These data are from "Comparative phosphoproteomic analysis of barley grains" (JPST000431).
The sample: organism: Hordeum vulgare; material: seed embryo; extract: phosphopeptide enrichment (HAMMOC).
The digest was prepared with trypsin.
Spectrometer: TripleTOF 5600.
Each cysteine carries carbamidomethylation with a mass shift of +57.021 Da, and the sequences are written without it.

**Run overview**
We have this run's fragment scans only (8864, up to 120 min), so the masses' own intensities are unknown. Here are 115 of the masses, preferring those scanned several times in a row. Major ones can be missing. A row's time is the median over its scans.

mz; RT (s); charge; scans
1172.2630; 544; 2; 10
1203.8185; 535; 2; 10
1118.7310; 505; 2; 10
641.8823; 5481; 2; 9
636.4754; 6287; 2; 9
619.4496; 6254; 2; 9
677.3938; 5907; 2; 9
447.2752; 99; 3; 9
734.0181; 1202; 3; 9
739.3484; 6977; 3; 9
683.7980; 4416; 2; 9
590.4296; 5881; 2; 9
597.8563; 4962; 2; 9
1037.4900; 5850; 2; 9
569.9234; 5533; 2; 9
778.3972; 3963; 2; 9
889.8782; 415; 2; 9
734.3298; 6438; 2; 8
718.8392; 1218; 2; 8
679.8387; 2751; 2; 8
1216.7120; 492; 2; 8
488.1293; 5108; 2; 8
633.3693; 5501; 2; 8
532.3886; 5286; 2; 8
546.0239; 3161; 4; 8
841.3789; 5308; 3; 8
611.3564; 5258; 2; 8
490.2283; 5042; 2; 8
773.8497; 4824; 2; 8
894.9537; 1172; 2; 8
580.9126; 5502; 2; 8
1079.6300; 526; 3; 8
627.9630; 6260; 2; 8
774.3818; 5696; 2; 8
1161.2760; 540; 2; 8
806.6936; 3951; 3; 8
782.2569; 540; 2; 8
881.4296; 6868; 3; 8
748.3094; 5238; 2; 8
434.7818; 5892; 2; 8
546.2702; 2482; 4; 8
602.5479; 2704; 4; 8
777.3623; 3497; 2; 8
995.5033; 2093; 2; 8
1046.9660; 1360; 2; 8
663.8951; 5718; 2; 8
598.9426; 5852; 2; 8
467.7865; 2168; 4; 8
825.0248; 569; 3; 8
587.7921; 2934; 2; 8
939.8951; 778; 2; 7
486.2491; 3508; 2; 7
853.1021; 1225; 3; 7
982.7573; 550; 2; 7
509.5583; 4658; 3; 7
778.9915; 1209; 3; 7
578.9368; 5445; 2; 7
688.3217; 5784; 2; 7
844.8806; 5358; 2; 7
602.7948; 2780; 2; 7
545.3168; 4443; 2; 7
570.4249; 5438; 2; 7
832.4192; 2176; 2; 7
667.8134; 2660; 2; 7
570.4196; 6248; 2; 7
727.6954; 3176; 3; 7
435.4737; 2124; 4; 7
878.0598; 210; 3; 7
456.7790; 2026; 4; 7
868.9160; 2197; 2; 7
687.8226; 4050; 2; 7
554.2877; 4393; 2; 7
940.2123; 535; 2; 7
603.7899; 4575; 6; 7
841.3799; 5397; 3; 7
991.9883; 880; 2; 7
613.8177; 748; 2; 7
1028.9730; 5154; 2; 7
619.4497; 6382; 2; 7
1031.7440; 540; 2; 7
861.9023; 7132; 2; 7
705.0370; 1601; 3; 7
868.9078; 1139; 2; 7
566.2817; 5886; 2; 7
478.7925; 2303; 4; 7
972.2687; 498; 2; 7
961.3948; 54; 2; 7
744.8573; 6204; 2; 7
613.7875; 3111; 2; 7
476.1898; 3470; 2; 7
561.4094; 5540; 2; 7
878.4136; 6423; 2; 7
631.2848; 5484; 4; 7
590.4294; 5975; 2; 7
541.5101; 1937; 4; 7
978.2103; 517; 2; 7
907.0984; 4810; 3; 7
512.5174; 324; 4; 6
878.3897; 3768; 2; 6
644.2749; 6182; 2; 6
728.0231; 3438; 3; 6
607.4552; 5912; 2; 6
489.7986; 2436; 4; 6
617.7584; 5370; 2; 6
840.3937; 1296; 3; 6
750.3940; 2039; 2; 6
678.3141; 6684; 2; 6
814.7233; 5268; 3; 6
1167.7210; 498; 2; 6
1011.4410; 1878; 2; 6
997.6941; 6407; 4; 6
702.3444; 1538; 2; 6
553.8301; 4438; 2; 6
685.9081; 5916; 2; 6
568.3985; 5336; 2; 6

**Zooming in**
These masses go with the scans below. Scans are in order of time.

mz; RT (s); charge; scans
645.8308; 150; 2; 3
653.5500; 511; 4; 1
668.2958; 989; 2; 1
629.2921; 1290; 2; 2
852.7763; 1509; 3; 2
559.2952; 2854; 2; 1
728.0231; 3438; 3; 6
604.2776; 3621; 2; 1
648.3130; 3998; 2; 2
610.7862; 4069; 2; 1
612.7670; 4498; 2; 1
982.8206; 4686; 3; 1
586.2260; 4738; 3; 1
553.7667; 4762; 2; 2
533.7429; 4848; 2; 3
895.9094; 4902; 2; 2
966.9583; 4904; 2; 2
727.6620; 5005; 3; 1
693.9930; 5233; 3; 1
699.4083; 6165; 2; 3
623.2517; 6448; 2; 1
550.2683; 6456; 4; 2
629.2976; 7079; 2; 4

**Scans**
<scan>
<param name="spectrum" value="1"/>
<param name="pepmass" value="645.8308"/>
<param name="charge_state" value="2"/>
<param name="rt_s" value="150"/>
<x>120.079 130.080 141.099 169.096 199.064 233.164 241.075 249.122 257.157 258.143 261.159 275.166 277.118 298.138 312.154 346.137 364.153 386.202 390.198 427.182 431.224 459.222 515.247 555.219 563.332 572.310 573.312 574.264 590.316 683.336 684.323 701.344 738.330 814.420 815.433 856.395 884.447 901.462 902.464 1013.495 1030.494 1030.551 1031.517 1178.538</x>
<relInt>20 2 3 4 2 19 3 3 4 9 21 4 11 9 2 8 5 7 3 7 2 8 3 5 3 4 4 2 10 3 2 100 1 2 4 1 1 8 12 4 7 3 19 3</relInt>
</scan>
Rank 1: IFESLPAEEQK
Confidence: near certain
Fragment ions: imm. F at 120.079, PA internal at 169.096, a2 at 233.164, FE-CO internal at 249.122, y2-H2O at 257.157, y2-NH3 at 258.143, b2 at 261.159, y2 at 275.166, FE internal at 277.118, PAE internal at 298.138, y3-H2O at 386.202, b3 at 390.198, PAEE internal at 427.182, b4-H2O at 459.222, y4-H2O at 515.247, b5-H2O at 572.310, b5 at 590.316, y6-H2O at 683.336, y6-NH3 at 684.323, y6 at 701.344, y7 at 814.420, y8-NH3 at 884.447, y8 at 901.462, y9-NH3 at 1013.495, y9 at 1030.494

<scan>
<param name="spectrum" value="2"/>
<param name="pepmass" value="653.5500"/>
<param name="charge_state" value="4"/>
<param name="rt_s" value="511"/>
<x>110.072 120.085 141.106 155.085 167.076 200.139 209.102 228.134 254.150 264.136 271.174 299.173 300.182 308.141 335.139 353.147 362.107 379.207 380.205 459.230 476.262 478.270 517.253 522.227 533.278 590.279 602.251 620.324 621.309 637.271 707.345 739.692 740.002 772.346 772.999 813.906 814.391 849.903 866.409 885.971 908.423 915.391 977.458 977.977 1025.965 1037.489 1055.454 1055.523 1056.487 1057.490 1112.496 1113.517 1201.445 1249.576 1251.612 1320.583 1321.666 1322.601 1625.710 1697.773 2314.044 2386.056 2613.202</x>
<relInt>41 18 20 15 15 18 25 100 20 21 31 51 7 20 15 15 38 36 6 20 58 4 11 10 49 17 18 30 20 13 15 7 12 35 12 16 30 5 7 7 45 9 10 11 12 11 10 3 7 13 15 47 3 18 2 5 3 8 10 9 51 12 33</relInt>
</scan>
Rank 1: AGVAPPS[Phospho]PSAAPAHAHGFGGSSSGPGFR
Confidence: likely
Other candidates: AGVAPPSPS[Phospho]AAPAHAHGFGGSSSGPGFR [long shot]
The doubt is over which residue is modified.
Fragment ions, taking the likeliest candidate: imm. H at 110.072, a3 at 200.139, AH internal at 209.102, b3 at 228.134, a4 at 271.174, b4 at 299.173, y3 at 379.207, y4-NH3 at 459.230, y4 at 476.262, y5 at 533.278, y6 at 620.324, y7 at 707.345, y10 at 908.423, b10 at 915.391, y11-H2O at 1037.489, y12 at 1112.496, y13 at 1249.576, y14 at 1320.583

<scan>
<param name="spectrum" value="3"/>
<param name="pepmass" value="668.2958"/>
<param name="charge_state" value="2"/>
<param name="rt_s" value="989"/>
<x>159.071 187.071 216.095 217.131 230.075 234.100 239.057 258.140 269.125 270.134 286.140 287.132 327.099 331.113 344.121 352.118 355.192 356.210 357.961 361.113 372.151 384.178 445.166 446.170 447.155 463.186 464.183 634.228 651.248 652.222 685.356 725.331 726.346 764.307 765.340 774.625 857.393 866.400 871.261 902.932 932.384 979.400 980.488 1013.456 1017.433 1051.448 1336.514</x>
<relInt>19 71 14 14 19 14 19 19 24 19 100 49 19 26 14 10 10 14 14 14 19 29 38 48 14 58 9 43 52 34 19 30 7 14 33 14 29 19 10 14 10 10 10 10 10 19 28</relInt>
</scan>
Rank 1: DAVANTLGMGGDNT
Confidence: likely
Fragment ions: b2 at 187.071, y2-H2O at 216.095, a3 at 258.140, b3 at 286.140, GGDN internal at 344.121, y5-H2O at 445.166, y5 at 463.186, y7 at 651.248, b7 at 685.356, y10 at 979.400

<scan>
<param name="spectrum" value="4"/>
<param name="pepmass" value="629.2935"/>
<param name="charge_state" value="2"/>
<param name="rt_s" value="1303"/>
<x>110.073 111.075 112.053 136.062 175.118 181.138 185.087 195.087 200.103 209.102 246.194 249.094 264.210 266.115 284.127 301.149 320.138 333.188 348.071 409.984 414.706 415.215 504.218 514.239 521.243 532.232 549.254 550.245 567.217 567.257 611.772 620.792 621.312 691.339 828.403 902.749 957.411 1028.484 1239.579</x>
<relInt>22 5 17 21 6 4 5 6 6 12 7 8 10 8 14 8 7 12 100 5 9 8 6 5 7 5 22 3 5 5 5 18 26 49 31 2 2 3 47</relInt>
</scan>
Rank 1: ETAQHAASETGR
Confidence: very likely
Fragment ions: imm. H at 110.073, imm. H M+1 at 111.075, y1 at 175.118, b3-H2O at 284.127, TAQ internal at 301.149, y3 at 333.188, y8++ at 414.706, y5-NH3 at 532.232, y5 at 549.254, b5 at 567.257, parent-NH3++ at 620.792, y7 at 691.339, y8 at 828.403

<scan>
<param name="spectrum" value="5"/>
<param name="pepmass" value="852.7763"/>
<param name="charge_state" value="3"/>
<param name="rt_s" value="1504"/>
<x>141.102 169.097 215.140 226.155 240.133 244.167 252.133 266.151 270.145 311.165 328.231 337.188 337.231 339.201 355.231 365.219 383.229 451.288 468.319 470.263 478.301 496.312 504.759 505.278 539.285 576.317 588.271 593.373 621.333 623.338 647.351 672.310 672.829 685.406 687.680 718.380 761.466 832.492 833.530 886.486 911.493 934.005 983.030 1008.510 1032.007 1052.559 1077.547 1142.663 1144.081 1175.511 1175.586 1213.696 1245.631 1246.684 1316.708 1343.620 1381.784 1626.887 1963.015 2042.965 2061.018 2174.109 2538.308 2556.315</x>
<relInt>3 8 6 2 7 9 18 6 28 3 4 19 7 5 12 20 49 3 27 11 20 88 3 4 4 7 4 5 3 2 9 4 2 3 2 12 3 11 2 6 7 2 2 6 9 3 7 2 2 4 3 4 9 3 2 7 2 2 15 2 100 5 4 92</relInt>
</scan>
Rank 1: PATLLPPAAPAAAAPAPS[Phospho]PESKPEPK
Confidence: very likely
Fragment ions: a2 at 141.102, b2 at 169.097, TL internal at 215.140, y2-H2O at 226.155, PAA internal at 240.133, y2 at 244.167, b3-H2O at 252.133, PPA internal at 266.151, b3 at 270.145, PPAA internal at 337.188, b4-H2O at 365.219, b4 at 383.229, a5 at 468.319, y4 at 470.263, b5-H2O at 478.301, b5 at 496.312, PPAAPA internal at 505.278, y10-H3PO4++ at 539.285, y10++ at 588.271, b6 at 593.373, y12-H3PO4++ at 623.338, y12++ at 672.310, b8 at 761.466, b9 at 832.492, y8 at 911.493, y10-H3PO4 at 1077.547, b13 at 1142.663, y23++ at 1144.081, y10 at 1175.511, b14 at 1213.696, y12-H3PO4 at 1245.631, y13-H3PO4 at 1316.708, y12 at 1343.620, b16 at 1381.784, y21-H3PO4 at 1963.015, y21-H2O at 2042.965, y21 at 2061.018, y22 at 2174.109, parent at 2556.315

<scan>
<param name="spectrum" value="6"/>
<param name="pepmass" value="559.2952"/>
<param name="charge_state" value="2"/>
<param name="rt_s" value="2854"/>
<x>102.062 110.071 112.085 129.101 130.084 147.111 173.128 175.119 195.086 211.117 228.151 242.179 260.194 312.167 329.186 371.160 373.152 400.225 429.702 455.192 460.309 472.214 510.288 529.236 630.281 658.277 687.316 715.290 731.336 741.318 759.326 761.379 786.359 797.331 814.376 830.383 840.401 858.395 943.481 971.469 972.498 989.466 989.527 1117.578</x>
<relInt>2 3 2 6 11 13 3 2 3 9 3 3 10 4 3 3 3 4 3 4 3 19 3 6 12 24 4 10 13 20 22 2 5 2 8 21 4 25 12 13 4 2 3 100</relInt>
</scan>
Rank 1: AREDGETVIK
Confidence: near certain
Fragment ions: y1-H2O at 129.101, y1-NH3 at 130.084, y1 at 147.111, b2-NH3 at 211.117, y2 at 260.194, b7-H2O++ at 371.160, b8++ at 429.702, b4-NH3 at 455.192, y4 at 460.309, b4 at 472.214, b5 at 529.236, a6 at 630.281, b6 at 658.277, b7-H2O at 741.318, b7 at 759.326, b8-H2O at 840.401, b8 at 858.395, a9 at 943.481, b9 at 971.469, parent at 1117.578

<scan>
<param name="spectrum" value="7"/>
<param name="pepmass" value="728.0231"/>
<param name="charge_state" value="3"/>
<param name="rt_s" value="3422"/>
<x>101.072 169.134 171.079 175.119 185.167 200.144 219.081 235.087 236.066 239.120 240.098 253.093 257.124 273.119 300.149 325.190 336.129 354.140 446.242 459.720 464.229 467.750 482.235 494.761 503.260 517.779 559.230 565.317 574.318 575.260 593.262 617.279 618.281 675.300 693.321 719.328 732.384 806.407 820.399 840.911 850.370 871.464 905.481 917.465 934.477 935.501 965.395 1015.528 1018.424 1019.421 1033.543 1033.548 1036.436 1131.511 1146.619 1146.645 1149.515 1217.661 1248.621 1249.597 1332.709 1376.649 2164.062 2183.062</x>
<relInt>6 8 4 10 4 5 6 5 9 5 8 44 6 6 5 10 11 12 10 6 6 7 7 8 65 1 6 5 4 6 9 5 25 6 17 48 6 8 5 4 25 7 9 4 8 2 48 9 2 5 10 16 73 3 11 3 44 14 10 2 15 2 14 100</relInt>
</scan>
Rank 1: DHTKPVQQVLADMTN[Deamidated]GGVDR
Confidence: near certain
Fragment ions: imm. Q at 101.072, y1 at 175.119, b2-H2O at 235.087, b2 at 253.093, QQ internal at 257.124, y2-NH3 at 273.119, b3-H2O at 336.129, b3 at 354.140, y4 at 446.242, b4-H2O at 464.229, b4 at 482.235, y5 at 503.260, y11++ at 575.260, y6 at 618.281, y7 at 719.328, b7 at 806.407, y8 at 850.370, b8 at 934.477, y9 at 965.395, b9-H2O at 1015.528, y10-H2O at 1018.424, y10-NH3 at 1019.421, b9 at 1033.543, y10 at 1036.436, y11-H2O at 1131.511, b10 at 1146.619, y11 at 1149.515, b11 at 1217.661, b12 at 1332.709, y13 at 1376.649

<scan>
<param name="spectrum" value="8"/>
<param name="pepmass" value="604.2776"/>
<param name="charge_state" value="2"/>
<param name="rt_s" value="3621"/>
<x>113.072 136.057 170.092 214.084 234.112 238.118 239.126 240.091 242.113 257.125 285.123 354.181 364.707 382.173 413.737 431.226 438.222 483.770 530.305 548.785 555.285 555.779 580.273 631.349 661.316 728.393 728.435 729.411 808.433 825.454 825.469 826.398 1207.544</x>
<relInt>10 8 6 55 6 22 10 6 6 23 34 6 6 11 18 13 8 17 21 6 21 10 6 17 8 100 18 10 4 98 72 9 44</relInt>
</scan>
Rank 1: SGS[Phospho]APPTVQGAR
Confidence: likely
Other candidates: S[Phospho]GSAPPTVQGAR [long shot]
The doubt is over which residue is modified.
Fragment ions, taking the likeliest candidate: b3-H3PO4 at 214.084, QGA internal at 257.125, b4-H3PO4 at 285.123, y7++ at 364.707, b5-H3PO4 at 382.173, y5 at 530.305, parent-H3PO4++ at 555.285, b7-H3PO4 at 580.273, y6 at 631.349, y7 at 728.393, y8-NH3 at 808.433, y8 at 825.454, parent at 1207.544

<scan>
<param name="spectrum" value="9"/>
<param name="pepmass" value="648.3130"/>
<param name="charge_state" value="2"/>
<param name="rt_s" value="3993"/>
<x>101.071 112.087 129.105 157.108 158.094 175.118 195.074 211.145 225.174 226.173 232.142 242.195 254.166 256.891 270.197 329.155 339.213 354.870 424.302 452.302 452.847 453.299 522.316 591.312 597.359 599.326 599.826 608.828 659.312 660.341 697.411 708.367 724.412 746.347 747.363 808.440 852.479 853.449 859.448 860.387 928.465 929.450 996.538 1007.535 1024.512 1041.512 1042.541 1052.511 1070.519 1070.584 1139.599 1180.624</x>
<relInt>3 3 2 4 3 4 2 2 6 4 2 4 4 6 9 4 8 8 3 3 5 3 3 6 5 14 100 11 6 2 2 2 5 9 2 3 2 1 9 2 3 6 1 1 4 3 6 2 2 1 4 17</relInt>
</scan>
Rank 1: RLS[Phospho]ISGQQNGR
Confidence: near certain
Fragment ions: imm. Q at 101.071, imm. R-NH3 at 112.087, y1-H2O at 157.108, y1-NH3 at 158.094, y1 at 175.118, y2 at 232.142, a2 at 242.195, b2 at 270.197, y3-NH3 at 329.155, b3-H3PO4 at 339.213, b4-H3PO4 at 452.302, parent-H3PO4++ at 599.326, y6 at 659.312, b7-H3PO4 at 724.412, y7 at 746.347, b8-H3PO4 at 852.479, y8 at 859.448, y9-H3PO4 at 928.465

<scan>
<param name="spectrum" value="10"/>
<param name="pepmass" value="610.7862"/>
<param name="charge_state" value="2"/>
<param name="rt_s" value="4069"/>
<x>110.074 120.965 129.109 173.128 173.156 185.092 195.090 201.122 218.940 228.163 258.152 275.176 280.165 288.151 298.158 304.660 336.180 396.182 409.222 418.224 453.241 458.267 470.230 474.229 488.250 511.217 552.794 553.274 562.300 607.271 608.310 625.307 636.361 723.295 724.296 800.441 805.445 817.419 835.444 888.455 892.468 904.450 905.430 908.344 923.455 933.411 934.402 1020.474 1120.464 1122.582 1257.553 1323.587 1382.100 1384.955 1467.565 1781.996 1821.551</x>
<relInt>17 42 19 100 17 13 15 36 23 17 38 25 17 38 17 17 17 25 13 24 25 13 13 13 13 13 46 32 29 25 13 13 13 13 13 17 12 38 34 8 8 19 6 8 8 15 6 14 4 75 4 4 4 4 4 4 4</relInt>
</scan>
Rank 1: SLSPLHGSS[Phospho]QK
Confidence: toss-up
Other candidates: SLSPLHGS[Phospho]SQK [toss-up]
The doubt is over which residue is modified.
Fragment ions, taking the likeliest candidate: imm. H at 110.074, a2 at 173.128, b2 at 201.122, y2 at 275.176, b3 at 288.151, y8-H3PO4++ at 418.224, y5-H3PO4 at 488.250, y6-H3PO4 at 625.307, y6 at 723.295, y8-H3PO4 at 835.444, y8 at 933.411

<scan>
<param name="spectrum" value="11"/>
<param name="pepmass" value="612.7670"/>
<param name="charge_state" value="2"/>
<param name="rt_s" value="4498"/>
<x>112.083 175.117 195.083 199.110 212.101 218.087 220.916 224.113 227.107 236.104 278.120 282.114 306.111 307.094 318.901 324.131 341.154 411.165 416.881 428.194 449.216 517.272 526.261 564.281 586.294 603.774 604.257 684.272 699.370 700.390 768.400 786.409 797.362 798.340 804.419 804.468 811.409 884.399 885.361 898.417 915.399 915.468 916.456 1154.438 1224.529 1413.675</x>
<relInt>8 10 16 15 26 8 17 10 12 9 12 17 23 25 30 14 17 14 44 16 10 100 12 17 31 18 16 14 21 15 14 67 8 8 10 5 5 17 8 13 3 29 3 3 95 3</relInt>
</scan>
Rank 1: NPESIS[Phospho]PSSAR
Confidence: near certain
Fragment ions: y1 at 175.117, b2 at 212.101, y5 at 517.272, y6-H3PO4 at 586.294, parent-NH3++ at 604.257, y6 at 684.272, y7-H3PO4 at 699.370, y8-H3PO4 at 786.409, y7 at 797.362, y8 at 884.399, y9-H3PO4 at 915.468, parent at 1224.529

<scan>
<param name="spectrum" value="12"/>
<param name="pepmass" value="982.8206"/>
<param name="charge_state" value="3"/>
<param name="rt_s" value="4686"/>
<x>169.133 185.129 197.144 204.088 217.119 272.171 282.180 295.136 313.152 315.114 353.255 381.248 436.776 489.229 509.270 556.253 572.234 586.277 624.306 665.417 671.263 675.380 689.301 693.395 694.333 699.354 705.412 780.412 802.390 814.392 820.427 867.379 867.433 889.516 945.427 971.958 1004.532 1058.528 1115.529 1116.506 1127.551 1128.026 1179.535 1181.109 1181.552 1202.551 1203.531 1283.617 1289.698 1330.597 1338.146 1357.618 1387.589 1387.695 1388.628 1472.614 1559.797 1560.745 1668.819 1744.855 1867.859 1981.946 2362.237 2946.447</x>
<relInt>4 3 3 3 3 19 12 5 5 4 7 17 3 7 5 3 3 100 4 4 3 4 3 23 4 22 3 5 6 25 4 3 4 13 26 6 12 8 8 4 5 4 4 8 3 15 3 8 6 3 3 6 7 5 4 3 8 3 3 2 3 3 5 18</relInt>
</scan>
Rank 1: ALPVPSQPVDPSTGNVGQSGLMDLPGCPR
Confidence: near certain
Fragment ions: b2 at 185.129, y2 at 272.171, b3 at 282.180, PSQ internal at 313.152, PGC internal at 315.114, a4 at 353.255, b4 at 381.248, y4 at 489.229, PVPSQ internal at 509.270, y5 at 586.277, b7-H2O at 675.380, b7 at 693.395, y13++ at 694.333, y6 at 699.354, y7 at 814.392, b9 at 889.516, y8 at 945.427, y19++ at 971.958, b10 at 1004.532, y9 at 1058.528, y10 at 1115.529, y22++ at 1127.551, y11 at 1202.551, y25++ at 1283.617, b13 at 1289.698, b16 at 1559.797, b18 at 1744.855, parent at 2946.447

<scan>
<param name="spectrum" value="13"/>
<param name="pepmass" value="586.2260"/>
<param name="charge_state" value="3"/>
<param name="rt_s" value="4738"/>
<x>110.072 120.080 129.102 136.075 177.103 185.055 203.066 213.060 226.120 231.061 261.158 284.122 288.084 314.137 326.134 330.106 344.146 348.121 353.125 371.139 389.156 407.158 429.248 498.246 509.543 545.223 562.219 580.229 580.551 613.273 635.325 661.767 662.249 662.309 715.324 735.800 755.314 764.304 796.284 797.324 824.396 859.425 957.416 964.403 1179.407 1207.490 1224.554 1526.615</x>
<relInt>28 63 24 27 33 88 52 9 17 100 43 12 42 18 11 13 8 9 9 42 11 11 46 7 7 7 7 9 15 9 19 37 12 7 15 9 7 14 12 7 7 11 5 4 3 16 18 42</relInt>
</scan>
Rank 1: DDGFDSYSHHS[Phospho]PANK
Confidence: very likely
Fragment ions: imm. H at 110.072, imm. F at 120.080, y1-H2O at 129.102, imm. Y at 136.075, a2 at 203.066, b2 at 231.061, y2 at 261.158, b3 at 288.084, GFDS internal at 407.158, y4 at 429.248, y13+++ at 509.543, parent-H2O+++ at 580.229, parent-NH3+++ at 580.551, y6-H3PO4 at 635.325, y11++ at 661.767, y8-H3PO4 at 859.425, y10 at 1207.490, y11-H3PO4 at 1224.554, y13 at 1526.615

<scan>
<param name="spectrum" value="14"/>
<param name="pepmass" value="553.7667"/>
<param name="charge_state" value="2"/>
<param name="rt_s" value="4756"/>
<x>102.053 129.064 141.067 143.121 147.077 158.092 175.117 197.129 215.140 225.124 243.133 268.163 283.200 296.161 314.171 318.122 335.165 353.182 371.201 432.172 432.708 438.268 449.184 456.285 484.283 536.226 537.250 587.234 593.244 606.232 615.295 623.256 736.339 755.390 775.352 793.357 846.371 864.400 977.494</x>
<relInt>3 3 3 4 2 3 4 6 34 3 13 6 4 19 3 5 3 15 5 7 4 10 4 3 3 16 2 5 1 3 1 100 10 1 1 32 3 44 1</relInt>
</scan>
Rank 1: ELAGISSNCR
Confidence: near certain
Fragment ions: a1 at 102.053, AG internal at 129.064, y1-NH3 at 158.092, y1 at 175.117, a2 at 215.140, b2-H2O at 225.124, b2 at 243.133, b3-H2O at 296.161, b3 at 314.171, y2-NH3 at 318.122, b4-H2O at 353.182, y3-NH3 at 432.172, y8++ at 432.708, y3 at 449.184, a5 at 456.285, b5 at 484.283, y4 at 536.226, y5-NH3 at 606.232, y5 at 623.256, y6 at 736.339, y7-H2O at 775.352, y7 at 793.357, y8 at 864.400, y9 at 977.494

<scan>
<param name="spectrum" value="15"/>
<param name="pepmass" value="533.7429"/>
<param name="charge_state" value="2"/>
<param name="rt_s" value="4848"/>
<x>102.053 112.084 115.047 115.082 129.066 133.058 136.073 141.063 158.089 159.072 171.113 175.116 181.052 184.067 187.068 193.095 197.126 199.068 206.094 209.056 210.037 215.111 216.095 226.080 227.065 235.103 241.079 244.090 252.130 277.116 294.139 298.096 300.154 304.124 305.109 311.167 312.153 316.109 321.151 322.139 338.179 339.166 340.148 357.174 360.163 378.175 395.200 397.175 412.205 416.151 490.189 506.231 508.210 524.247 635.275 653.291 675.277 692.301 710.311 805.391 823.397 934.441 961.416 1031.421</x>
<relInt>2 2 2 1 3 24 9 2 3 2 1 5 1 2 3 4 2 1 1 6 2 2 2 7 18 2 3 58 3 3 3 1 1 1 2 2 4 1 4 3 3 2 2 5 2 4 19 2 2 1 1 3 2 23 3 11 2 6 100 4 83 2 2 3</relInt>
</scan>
Rank 1: DQLGEEGYR
Confidence: near certain
Fragment ions: imm. E at 102.053, LG internal at 171.113, y1 at 175.116, a2 at 216.095, b2-H2O at 226.080, b2-NH3 at 227.065, b2 at 244.090, LGE internal at 300.154, y2-NH3 at 321.151, y2 at 338.179, b3-H2O at 339.166, b3-NH3 at 340.148, b3 at 357.174, y3-NH3 at 378.175, y3 at 395.200, b4-NH3 at 397.175, y7++ at 412.205, y4-H2O at 506.231, y4 at 524.247, y5-H2O at 635.275, y5 at 653.291, y6-H2O at 692.301, y6 at 710.311, y7-H2O at 805.391, y7 at 823.397, y8-NH3 at 934.441

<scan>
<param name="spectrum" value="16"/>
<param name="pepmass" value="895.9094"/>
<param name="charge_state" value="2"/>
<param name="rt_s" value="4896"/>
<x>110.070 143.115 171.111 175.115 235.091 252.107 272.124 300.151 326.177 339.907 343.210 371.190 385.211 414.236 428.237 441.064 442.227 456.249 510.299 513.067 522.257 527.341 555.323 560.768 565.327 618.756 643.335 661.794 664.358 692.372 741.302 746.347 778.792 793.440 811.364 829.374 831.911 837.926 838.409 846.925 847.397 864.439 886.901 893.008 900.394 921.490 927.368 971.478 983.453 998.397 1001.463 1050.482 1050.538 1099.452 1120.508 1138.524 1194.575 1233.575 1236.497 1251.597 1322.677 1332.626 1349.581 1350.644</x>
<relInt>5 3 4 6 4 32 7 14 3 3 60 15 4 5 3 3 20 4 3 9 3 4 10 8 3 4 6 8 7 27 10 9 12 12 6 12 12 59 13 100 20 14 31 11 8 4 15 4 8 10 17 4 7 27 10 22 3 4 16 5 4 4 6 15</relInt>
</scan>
Rank 1: AVEAALHTAGEGSSS[Phospho]PAR
Confidence: very likely
Fragment ions: imm. H at 110.070, a2 at 143.115, b2 at 171.111, EAA internal at 272.124, b3 at 300.151, y3-NH3 at 326.177, y3 at 343.210, b4 at 371.190, EAAL internal at 385.211, a5 at 414.236, b5 at 442.227, b6 at 555.323, y12++ at 618.756, b7 at 692.372, y7 at 741.302, y15++ at 746.347, y9-H3PO4 at 829.374, parent-H3PO4++ at 846.925, parent-H2O++ at 886.901, b10 at 921.490, y9 at 927.368, y10 at 998.397, y11-H3PO4 at 1001.463, b11 at 1050.538, y11 at 1099.452, y12-H3PO4 at 1138.524, b13 at 1194.575, y12 at 1236.497, y13-H3PO4 at 1251.597, y13 at 1349.581, b15-H3PO4 at 1350.644

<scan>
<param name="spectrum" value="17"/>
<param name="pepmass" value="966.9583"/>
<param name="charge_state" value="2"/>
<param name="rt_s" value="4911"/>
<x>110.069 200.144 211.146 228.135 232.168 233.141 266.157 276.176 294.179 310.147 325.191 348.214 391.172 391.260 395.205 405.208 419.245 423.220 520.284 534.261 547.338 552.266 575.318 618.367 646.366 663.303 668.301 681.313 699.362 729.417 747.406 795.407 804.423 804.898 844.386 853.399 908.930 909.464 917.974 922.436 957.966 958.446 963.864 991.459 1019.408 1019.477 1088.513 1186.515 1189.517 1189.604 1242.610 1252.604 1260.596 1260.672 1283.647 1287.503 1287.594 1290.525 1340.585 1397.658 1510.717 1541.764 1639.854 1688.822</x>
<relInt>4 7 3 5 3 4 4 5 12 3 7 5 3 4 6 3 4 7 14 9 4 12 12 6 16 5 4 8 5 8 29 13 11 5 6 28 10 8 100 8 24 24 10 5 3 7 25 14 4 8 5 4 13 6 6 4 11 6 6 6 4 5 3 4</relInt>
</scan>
Rank 1: NLPLHATPS[Phospho]QLEEEFK
Confidence: near certain
Fragment ions: imm. H at 110.069, LP internal at 211.146, b2 at 228.135, y2 at 294.179, b3 at 325.191, y3-H2O at 405.208, y3 at 423.220, PLHAT internal at 520.284, y4-H2O at 534.261, y4 at 552.266, a6 at 618.367, b6 at 646.366, y5-H2O at 663.303, y5 at 681.313, b7-H2O at 729.417, b7 at 747.406, y14-H3PO4++ at 804.423, y14-H2O++ at 844.386, y14++ at 853.399, parent-H3PO4++ at 917.974, y7 at 922.436, parent-H2O++ at 957.966, parent-NH3++ at 958.446, y8-H3PO4 at 991.459, y9-H3PO4 at 1088.513, y9 at 1186.515, b11 at 1252.604, y11-H3PO4 at 1260.596, y11-H2O at 1340.585, y12-H3PO4 at 1397.658, b13 at 1510.717, b14-H3PO4 at 1541.764, b15-H3PO4 at 1688.822

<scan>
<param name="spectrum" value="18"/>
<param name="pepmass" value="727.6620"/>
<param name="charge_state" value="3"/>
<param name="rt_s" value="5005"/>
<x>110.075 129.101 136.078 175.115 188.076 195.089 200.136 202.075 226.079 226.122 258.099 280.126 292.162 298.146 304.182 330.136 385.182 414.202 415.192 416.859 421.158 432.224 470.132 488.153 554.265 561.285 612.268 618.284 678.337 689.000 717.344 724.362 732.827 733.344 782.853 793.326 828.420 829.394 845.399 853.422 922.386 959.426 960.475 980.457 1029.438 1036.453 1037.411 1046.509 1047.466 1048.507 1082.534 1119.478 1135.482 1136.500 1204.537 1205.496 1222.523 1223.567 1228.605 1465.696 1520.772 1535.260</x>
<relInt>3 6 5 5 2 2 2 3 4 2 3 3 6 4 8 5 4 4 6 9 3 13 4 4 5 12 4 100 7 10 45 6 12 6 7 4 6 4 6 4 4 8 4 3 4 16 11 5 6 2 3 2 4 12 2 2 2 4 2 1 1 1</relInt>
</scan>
Rank 1: KYEQEDQDVSNQVGEQER
Confidence: very likely
Fragment ions: imm. Y at 136.078, y1 at 175.115, b2 at 292.162, SNQ internal at 330.136, y3-H2O at 414.202, y3-NH3 at 415.192, y3 at 432.224, y5 at 618.284, y6 at 717.344, b12++ at 732.827, b6 at 793.326, y7 at 845.399, y9-NH3 at 1029.438, b9 at 1135.482, b10-NH3 at 1205.496, b10 at 1222.523

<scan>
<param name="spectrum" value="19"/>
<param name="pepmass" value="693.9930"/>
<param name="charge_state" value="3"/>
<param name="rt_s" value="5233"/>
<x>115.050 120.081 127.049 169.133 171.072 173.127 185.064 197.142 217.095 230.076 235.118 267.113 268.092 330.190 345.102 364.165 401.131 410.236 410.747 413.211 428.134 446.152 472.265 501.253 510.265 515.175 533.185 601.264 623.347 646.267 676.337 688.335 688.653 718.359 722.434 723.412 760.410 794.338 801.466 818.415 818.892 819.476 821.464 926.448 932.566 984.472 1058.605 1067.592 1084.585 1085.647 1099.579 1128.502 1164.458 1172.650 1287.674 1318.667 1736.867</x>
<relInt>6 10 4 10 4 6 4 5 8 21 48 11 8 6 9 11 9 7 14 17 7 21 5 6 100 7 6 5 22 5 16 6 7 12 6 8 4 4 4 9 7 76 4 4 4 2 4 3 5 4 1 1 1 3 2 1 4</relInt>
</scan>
Rank 1: GGDDTSIFS[Phospho]TSLPVLPHEK
Confidence: toss-up
Other candidates: GGDDTSIFSTS[Phospho]LPVLPHEK [long shot]; GGDDTSIFST[Phospho]SLPVLPHEK [long shot]
The doubt is over which residue is modified.
Fragment ions, taking the likeliest candidate: b2 at 115.050, imm. F at 120.081, b3 at 230.076, PH internal at 235.118, b4 at 345.102, y7++ at 410.236, y3 at 413.211, b5-H2O at 428.134, b5 at 446.152, y4 at 510.265, b6-H2O at 515.175, b6 at 533.185, y5 at 623.347, b7 at 646.267, y6 at 722.434, y7-H2O at 801.466, y7 at 819.476, y8 at 932.566

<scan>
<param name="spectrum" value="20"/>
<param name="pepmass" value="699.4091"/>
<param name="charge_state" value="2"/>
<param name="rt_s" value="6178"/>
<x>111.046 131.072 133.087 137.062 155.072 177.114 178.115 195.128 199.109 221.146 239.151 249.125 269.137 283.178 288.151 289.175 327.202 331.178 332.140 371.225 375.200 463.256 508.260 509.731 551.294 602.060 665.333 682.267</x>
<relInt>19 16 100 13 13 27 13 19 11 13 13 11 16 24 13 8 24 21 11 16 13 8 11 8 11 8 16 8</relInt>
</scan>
Rank 1: KELLQAIQVAER
Confidence: long shot
Fragment ions: b3 at 371.225, y3 at 375.200

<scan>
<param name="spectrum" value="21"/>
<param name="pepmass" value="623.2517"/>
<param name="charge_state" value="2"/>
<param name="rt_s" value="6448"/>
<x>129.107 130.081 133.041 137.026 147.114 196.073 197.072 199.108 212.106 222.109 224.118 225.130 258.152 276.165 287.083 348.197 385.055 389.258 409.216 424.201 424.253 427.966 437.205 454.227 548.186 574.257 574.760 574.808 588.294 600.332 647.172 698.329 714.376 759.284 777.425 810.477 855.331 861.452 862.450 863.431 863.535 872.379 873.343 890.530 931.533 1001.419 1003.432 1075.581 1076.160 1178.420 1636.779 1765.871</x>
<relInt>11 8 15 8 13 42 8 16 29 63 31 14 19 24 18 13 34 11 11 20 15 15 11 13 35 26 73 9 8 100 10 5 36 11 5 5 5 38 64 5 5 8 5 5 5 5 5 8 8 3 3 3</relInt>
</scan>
Rank 1: S[Phospho]GCFNPNLEK
Confidence: near certain
Fragment ions: imm. C(cam) at 133.041, y1 at 147.114, b3-H3PO4 at 287.083, b3 at 385.055, PNLE internal at 454.227, b5-H3PO4 at 548.186, parent-H3PO4++ at 574.257, y5 at 600.332, y6 at 714.376, b7-H3PO4 at 759.284, y7 at 861.452, b8-H3PO4 at 872.379, b9-H3PO4 at 1001.419

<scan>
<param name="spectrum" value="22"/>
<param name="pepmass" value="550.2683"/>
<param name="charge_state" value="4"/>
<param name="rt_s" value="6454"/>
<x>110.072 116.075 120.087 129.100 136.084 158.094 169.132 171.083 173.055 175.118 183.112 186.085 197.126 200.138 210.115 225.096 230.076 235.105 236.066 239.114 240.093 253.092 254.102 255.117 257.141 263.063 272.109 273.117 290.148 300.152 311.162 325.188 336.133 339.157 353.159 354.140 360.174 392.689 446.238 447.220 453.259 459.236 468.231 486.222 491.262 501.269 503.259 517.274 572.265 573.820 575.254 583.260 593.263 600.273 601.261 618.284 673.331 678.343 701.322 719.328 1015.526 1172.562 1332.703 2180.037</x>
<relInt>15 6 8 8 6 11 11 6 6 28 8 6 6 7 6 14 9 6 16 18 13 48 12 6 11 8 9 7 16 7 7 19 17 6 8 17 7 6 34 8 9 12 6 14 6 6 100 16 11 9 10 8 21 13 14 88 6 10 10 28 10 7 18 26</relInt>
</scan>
Relative to scan 7, the neutral mass is about 16.00 Da heavier. The peaks in common include scan 7's b2, b3, b12, y1, y4, y5, y6 and y7. Shifted by that mass, divided by the ion's charge: scan 7's y11++ to 583.260.
Rank 1: DHTKPVQQVLADM[Oxidation]TN[Deamidated]GGVDR
Confidence: near certain
Fragment ions: imm. H at 110.072, y1-NH3 at 158.094, N[Deamidated]G internal at 173.055, y1 at 175.118, a2 at 225.096, N[Deamidated]GG internal at 230.076, HT internal at 239.114, b2 at 253.092, y2-NH3 at 273.117, y2 at 290.148, PVQ internal at 325.188, b3-H2O at 336.133, b3 at 354.140, y7++ at 360.174, y4 at 446.238, b8-NH3++ at 459.236, y5-NH3 at 486.222, y5 at 503.259, b9++ at 517.274, b10++ at 573.820, y11++ at 583.260, y6-H2O at 600.273, y6-NH3 at 601.261, y6 at 618.284, y7-H2O at 701.322, y7 at 719.328, b9-H2O at 1015.526, b12 at 1332.703

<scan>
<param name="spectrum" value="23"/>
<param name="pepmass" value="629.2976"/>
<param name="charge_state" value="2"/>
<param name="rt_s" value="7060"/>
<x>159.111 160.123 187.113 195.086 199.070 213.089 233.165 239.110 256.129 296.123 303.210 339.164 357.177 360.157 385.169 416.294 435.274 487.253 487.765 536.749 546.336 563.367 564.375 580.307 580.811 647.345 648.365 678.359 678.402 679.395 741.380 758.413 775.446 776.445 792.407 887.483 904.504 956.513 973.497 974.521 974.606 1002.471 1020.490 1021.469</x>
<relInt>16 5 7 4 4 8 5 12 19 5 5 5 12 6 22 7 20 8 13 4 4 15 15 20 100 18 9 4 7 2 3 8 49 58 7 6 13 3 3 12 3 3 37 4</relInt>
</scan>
Rank 1: SVS[Phospho]EPDFIRK
Confidence: very likely
Other candidates: S[Phospho]VSEPDFIRK [long shot]
The doubt is over which residue is modified.
Fragment ions, taking the likeliest candidate: a2 at 159.111, b3-H3PO4 at 256.129, y2 at 303.210, PDF internal at 360.157, b4-H3PO4 at 385.169, y3 at 416.294, y8-H3PO4++ at 487.253, y4-NH3 at 546.336, y4 at 563.367, parent-H3PO4++ at 580.307, y5 at 678.402, y6-NH3 at 758.413, y6 at 775.446, y7 at 904.504, y8-H3PO4 at 973.497

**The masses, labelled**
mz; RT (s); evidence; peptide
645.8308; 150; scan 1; IFESLPAEEQK
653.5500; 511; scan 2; AGVAPPS[Phospho]PSAAPAHAHGFGGSSSGPGFR (site uncertain)
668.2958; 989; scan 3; DAVANTLGMGGDNT (uncertain)
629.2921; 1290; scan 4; ETAQHAASETGR
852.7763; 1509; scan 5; PATLLPPAAPAAAAPAPS[Phospho]PESKPEPK
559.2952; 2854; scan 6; AREDGETVIK
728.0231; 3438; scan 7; DHTKPVQQVLADMTN[Deamidated]GGVDR
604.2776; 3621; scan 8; SGS[Phospho]APPTVQGAR (site uncertain)
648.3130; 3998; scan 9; RLS[Phospho]ISGQQNGR
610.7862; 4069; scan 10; SLSPLHGSS[Phospho]QK (site uncertain)
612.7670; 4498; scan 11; NPESIS[Phospho]PSSAR
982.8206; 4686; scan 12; ALPVPSQPVDPSTGNVGQSGLMDLPGCPR
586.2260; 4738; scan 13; DDGFDSYSHHS[Phospho]PANK
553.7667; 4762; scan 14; ELAGISSNCR
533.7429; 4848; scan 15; DQLGEEGYR
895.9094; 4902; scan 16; AVEAALHTAGEGSSS[Phospho]PAR
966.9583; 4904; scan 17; NLPLHATPS[Phospho]QLEEEFK
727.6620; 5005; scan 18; KYEQEDQDVSNQVGEQER
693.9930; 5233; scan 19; GGDDTSIFS[Phospho]TSLPVLPHEK (site uncertain)
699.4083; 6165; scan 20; KELLQAIQVAER (only a guess)
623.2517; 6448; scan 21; S[Phospho]GCFNPNLEK
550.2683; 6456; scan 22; DHTKPVQQVLADM[Oxidation]TN[Deamidated]GGVDR
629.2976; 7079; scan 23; SVS[Phospho]EPDFIRK (site uncertain)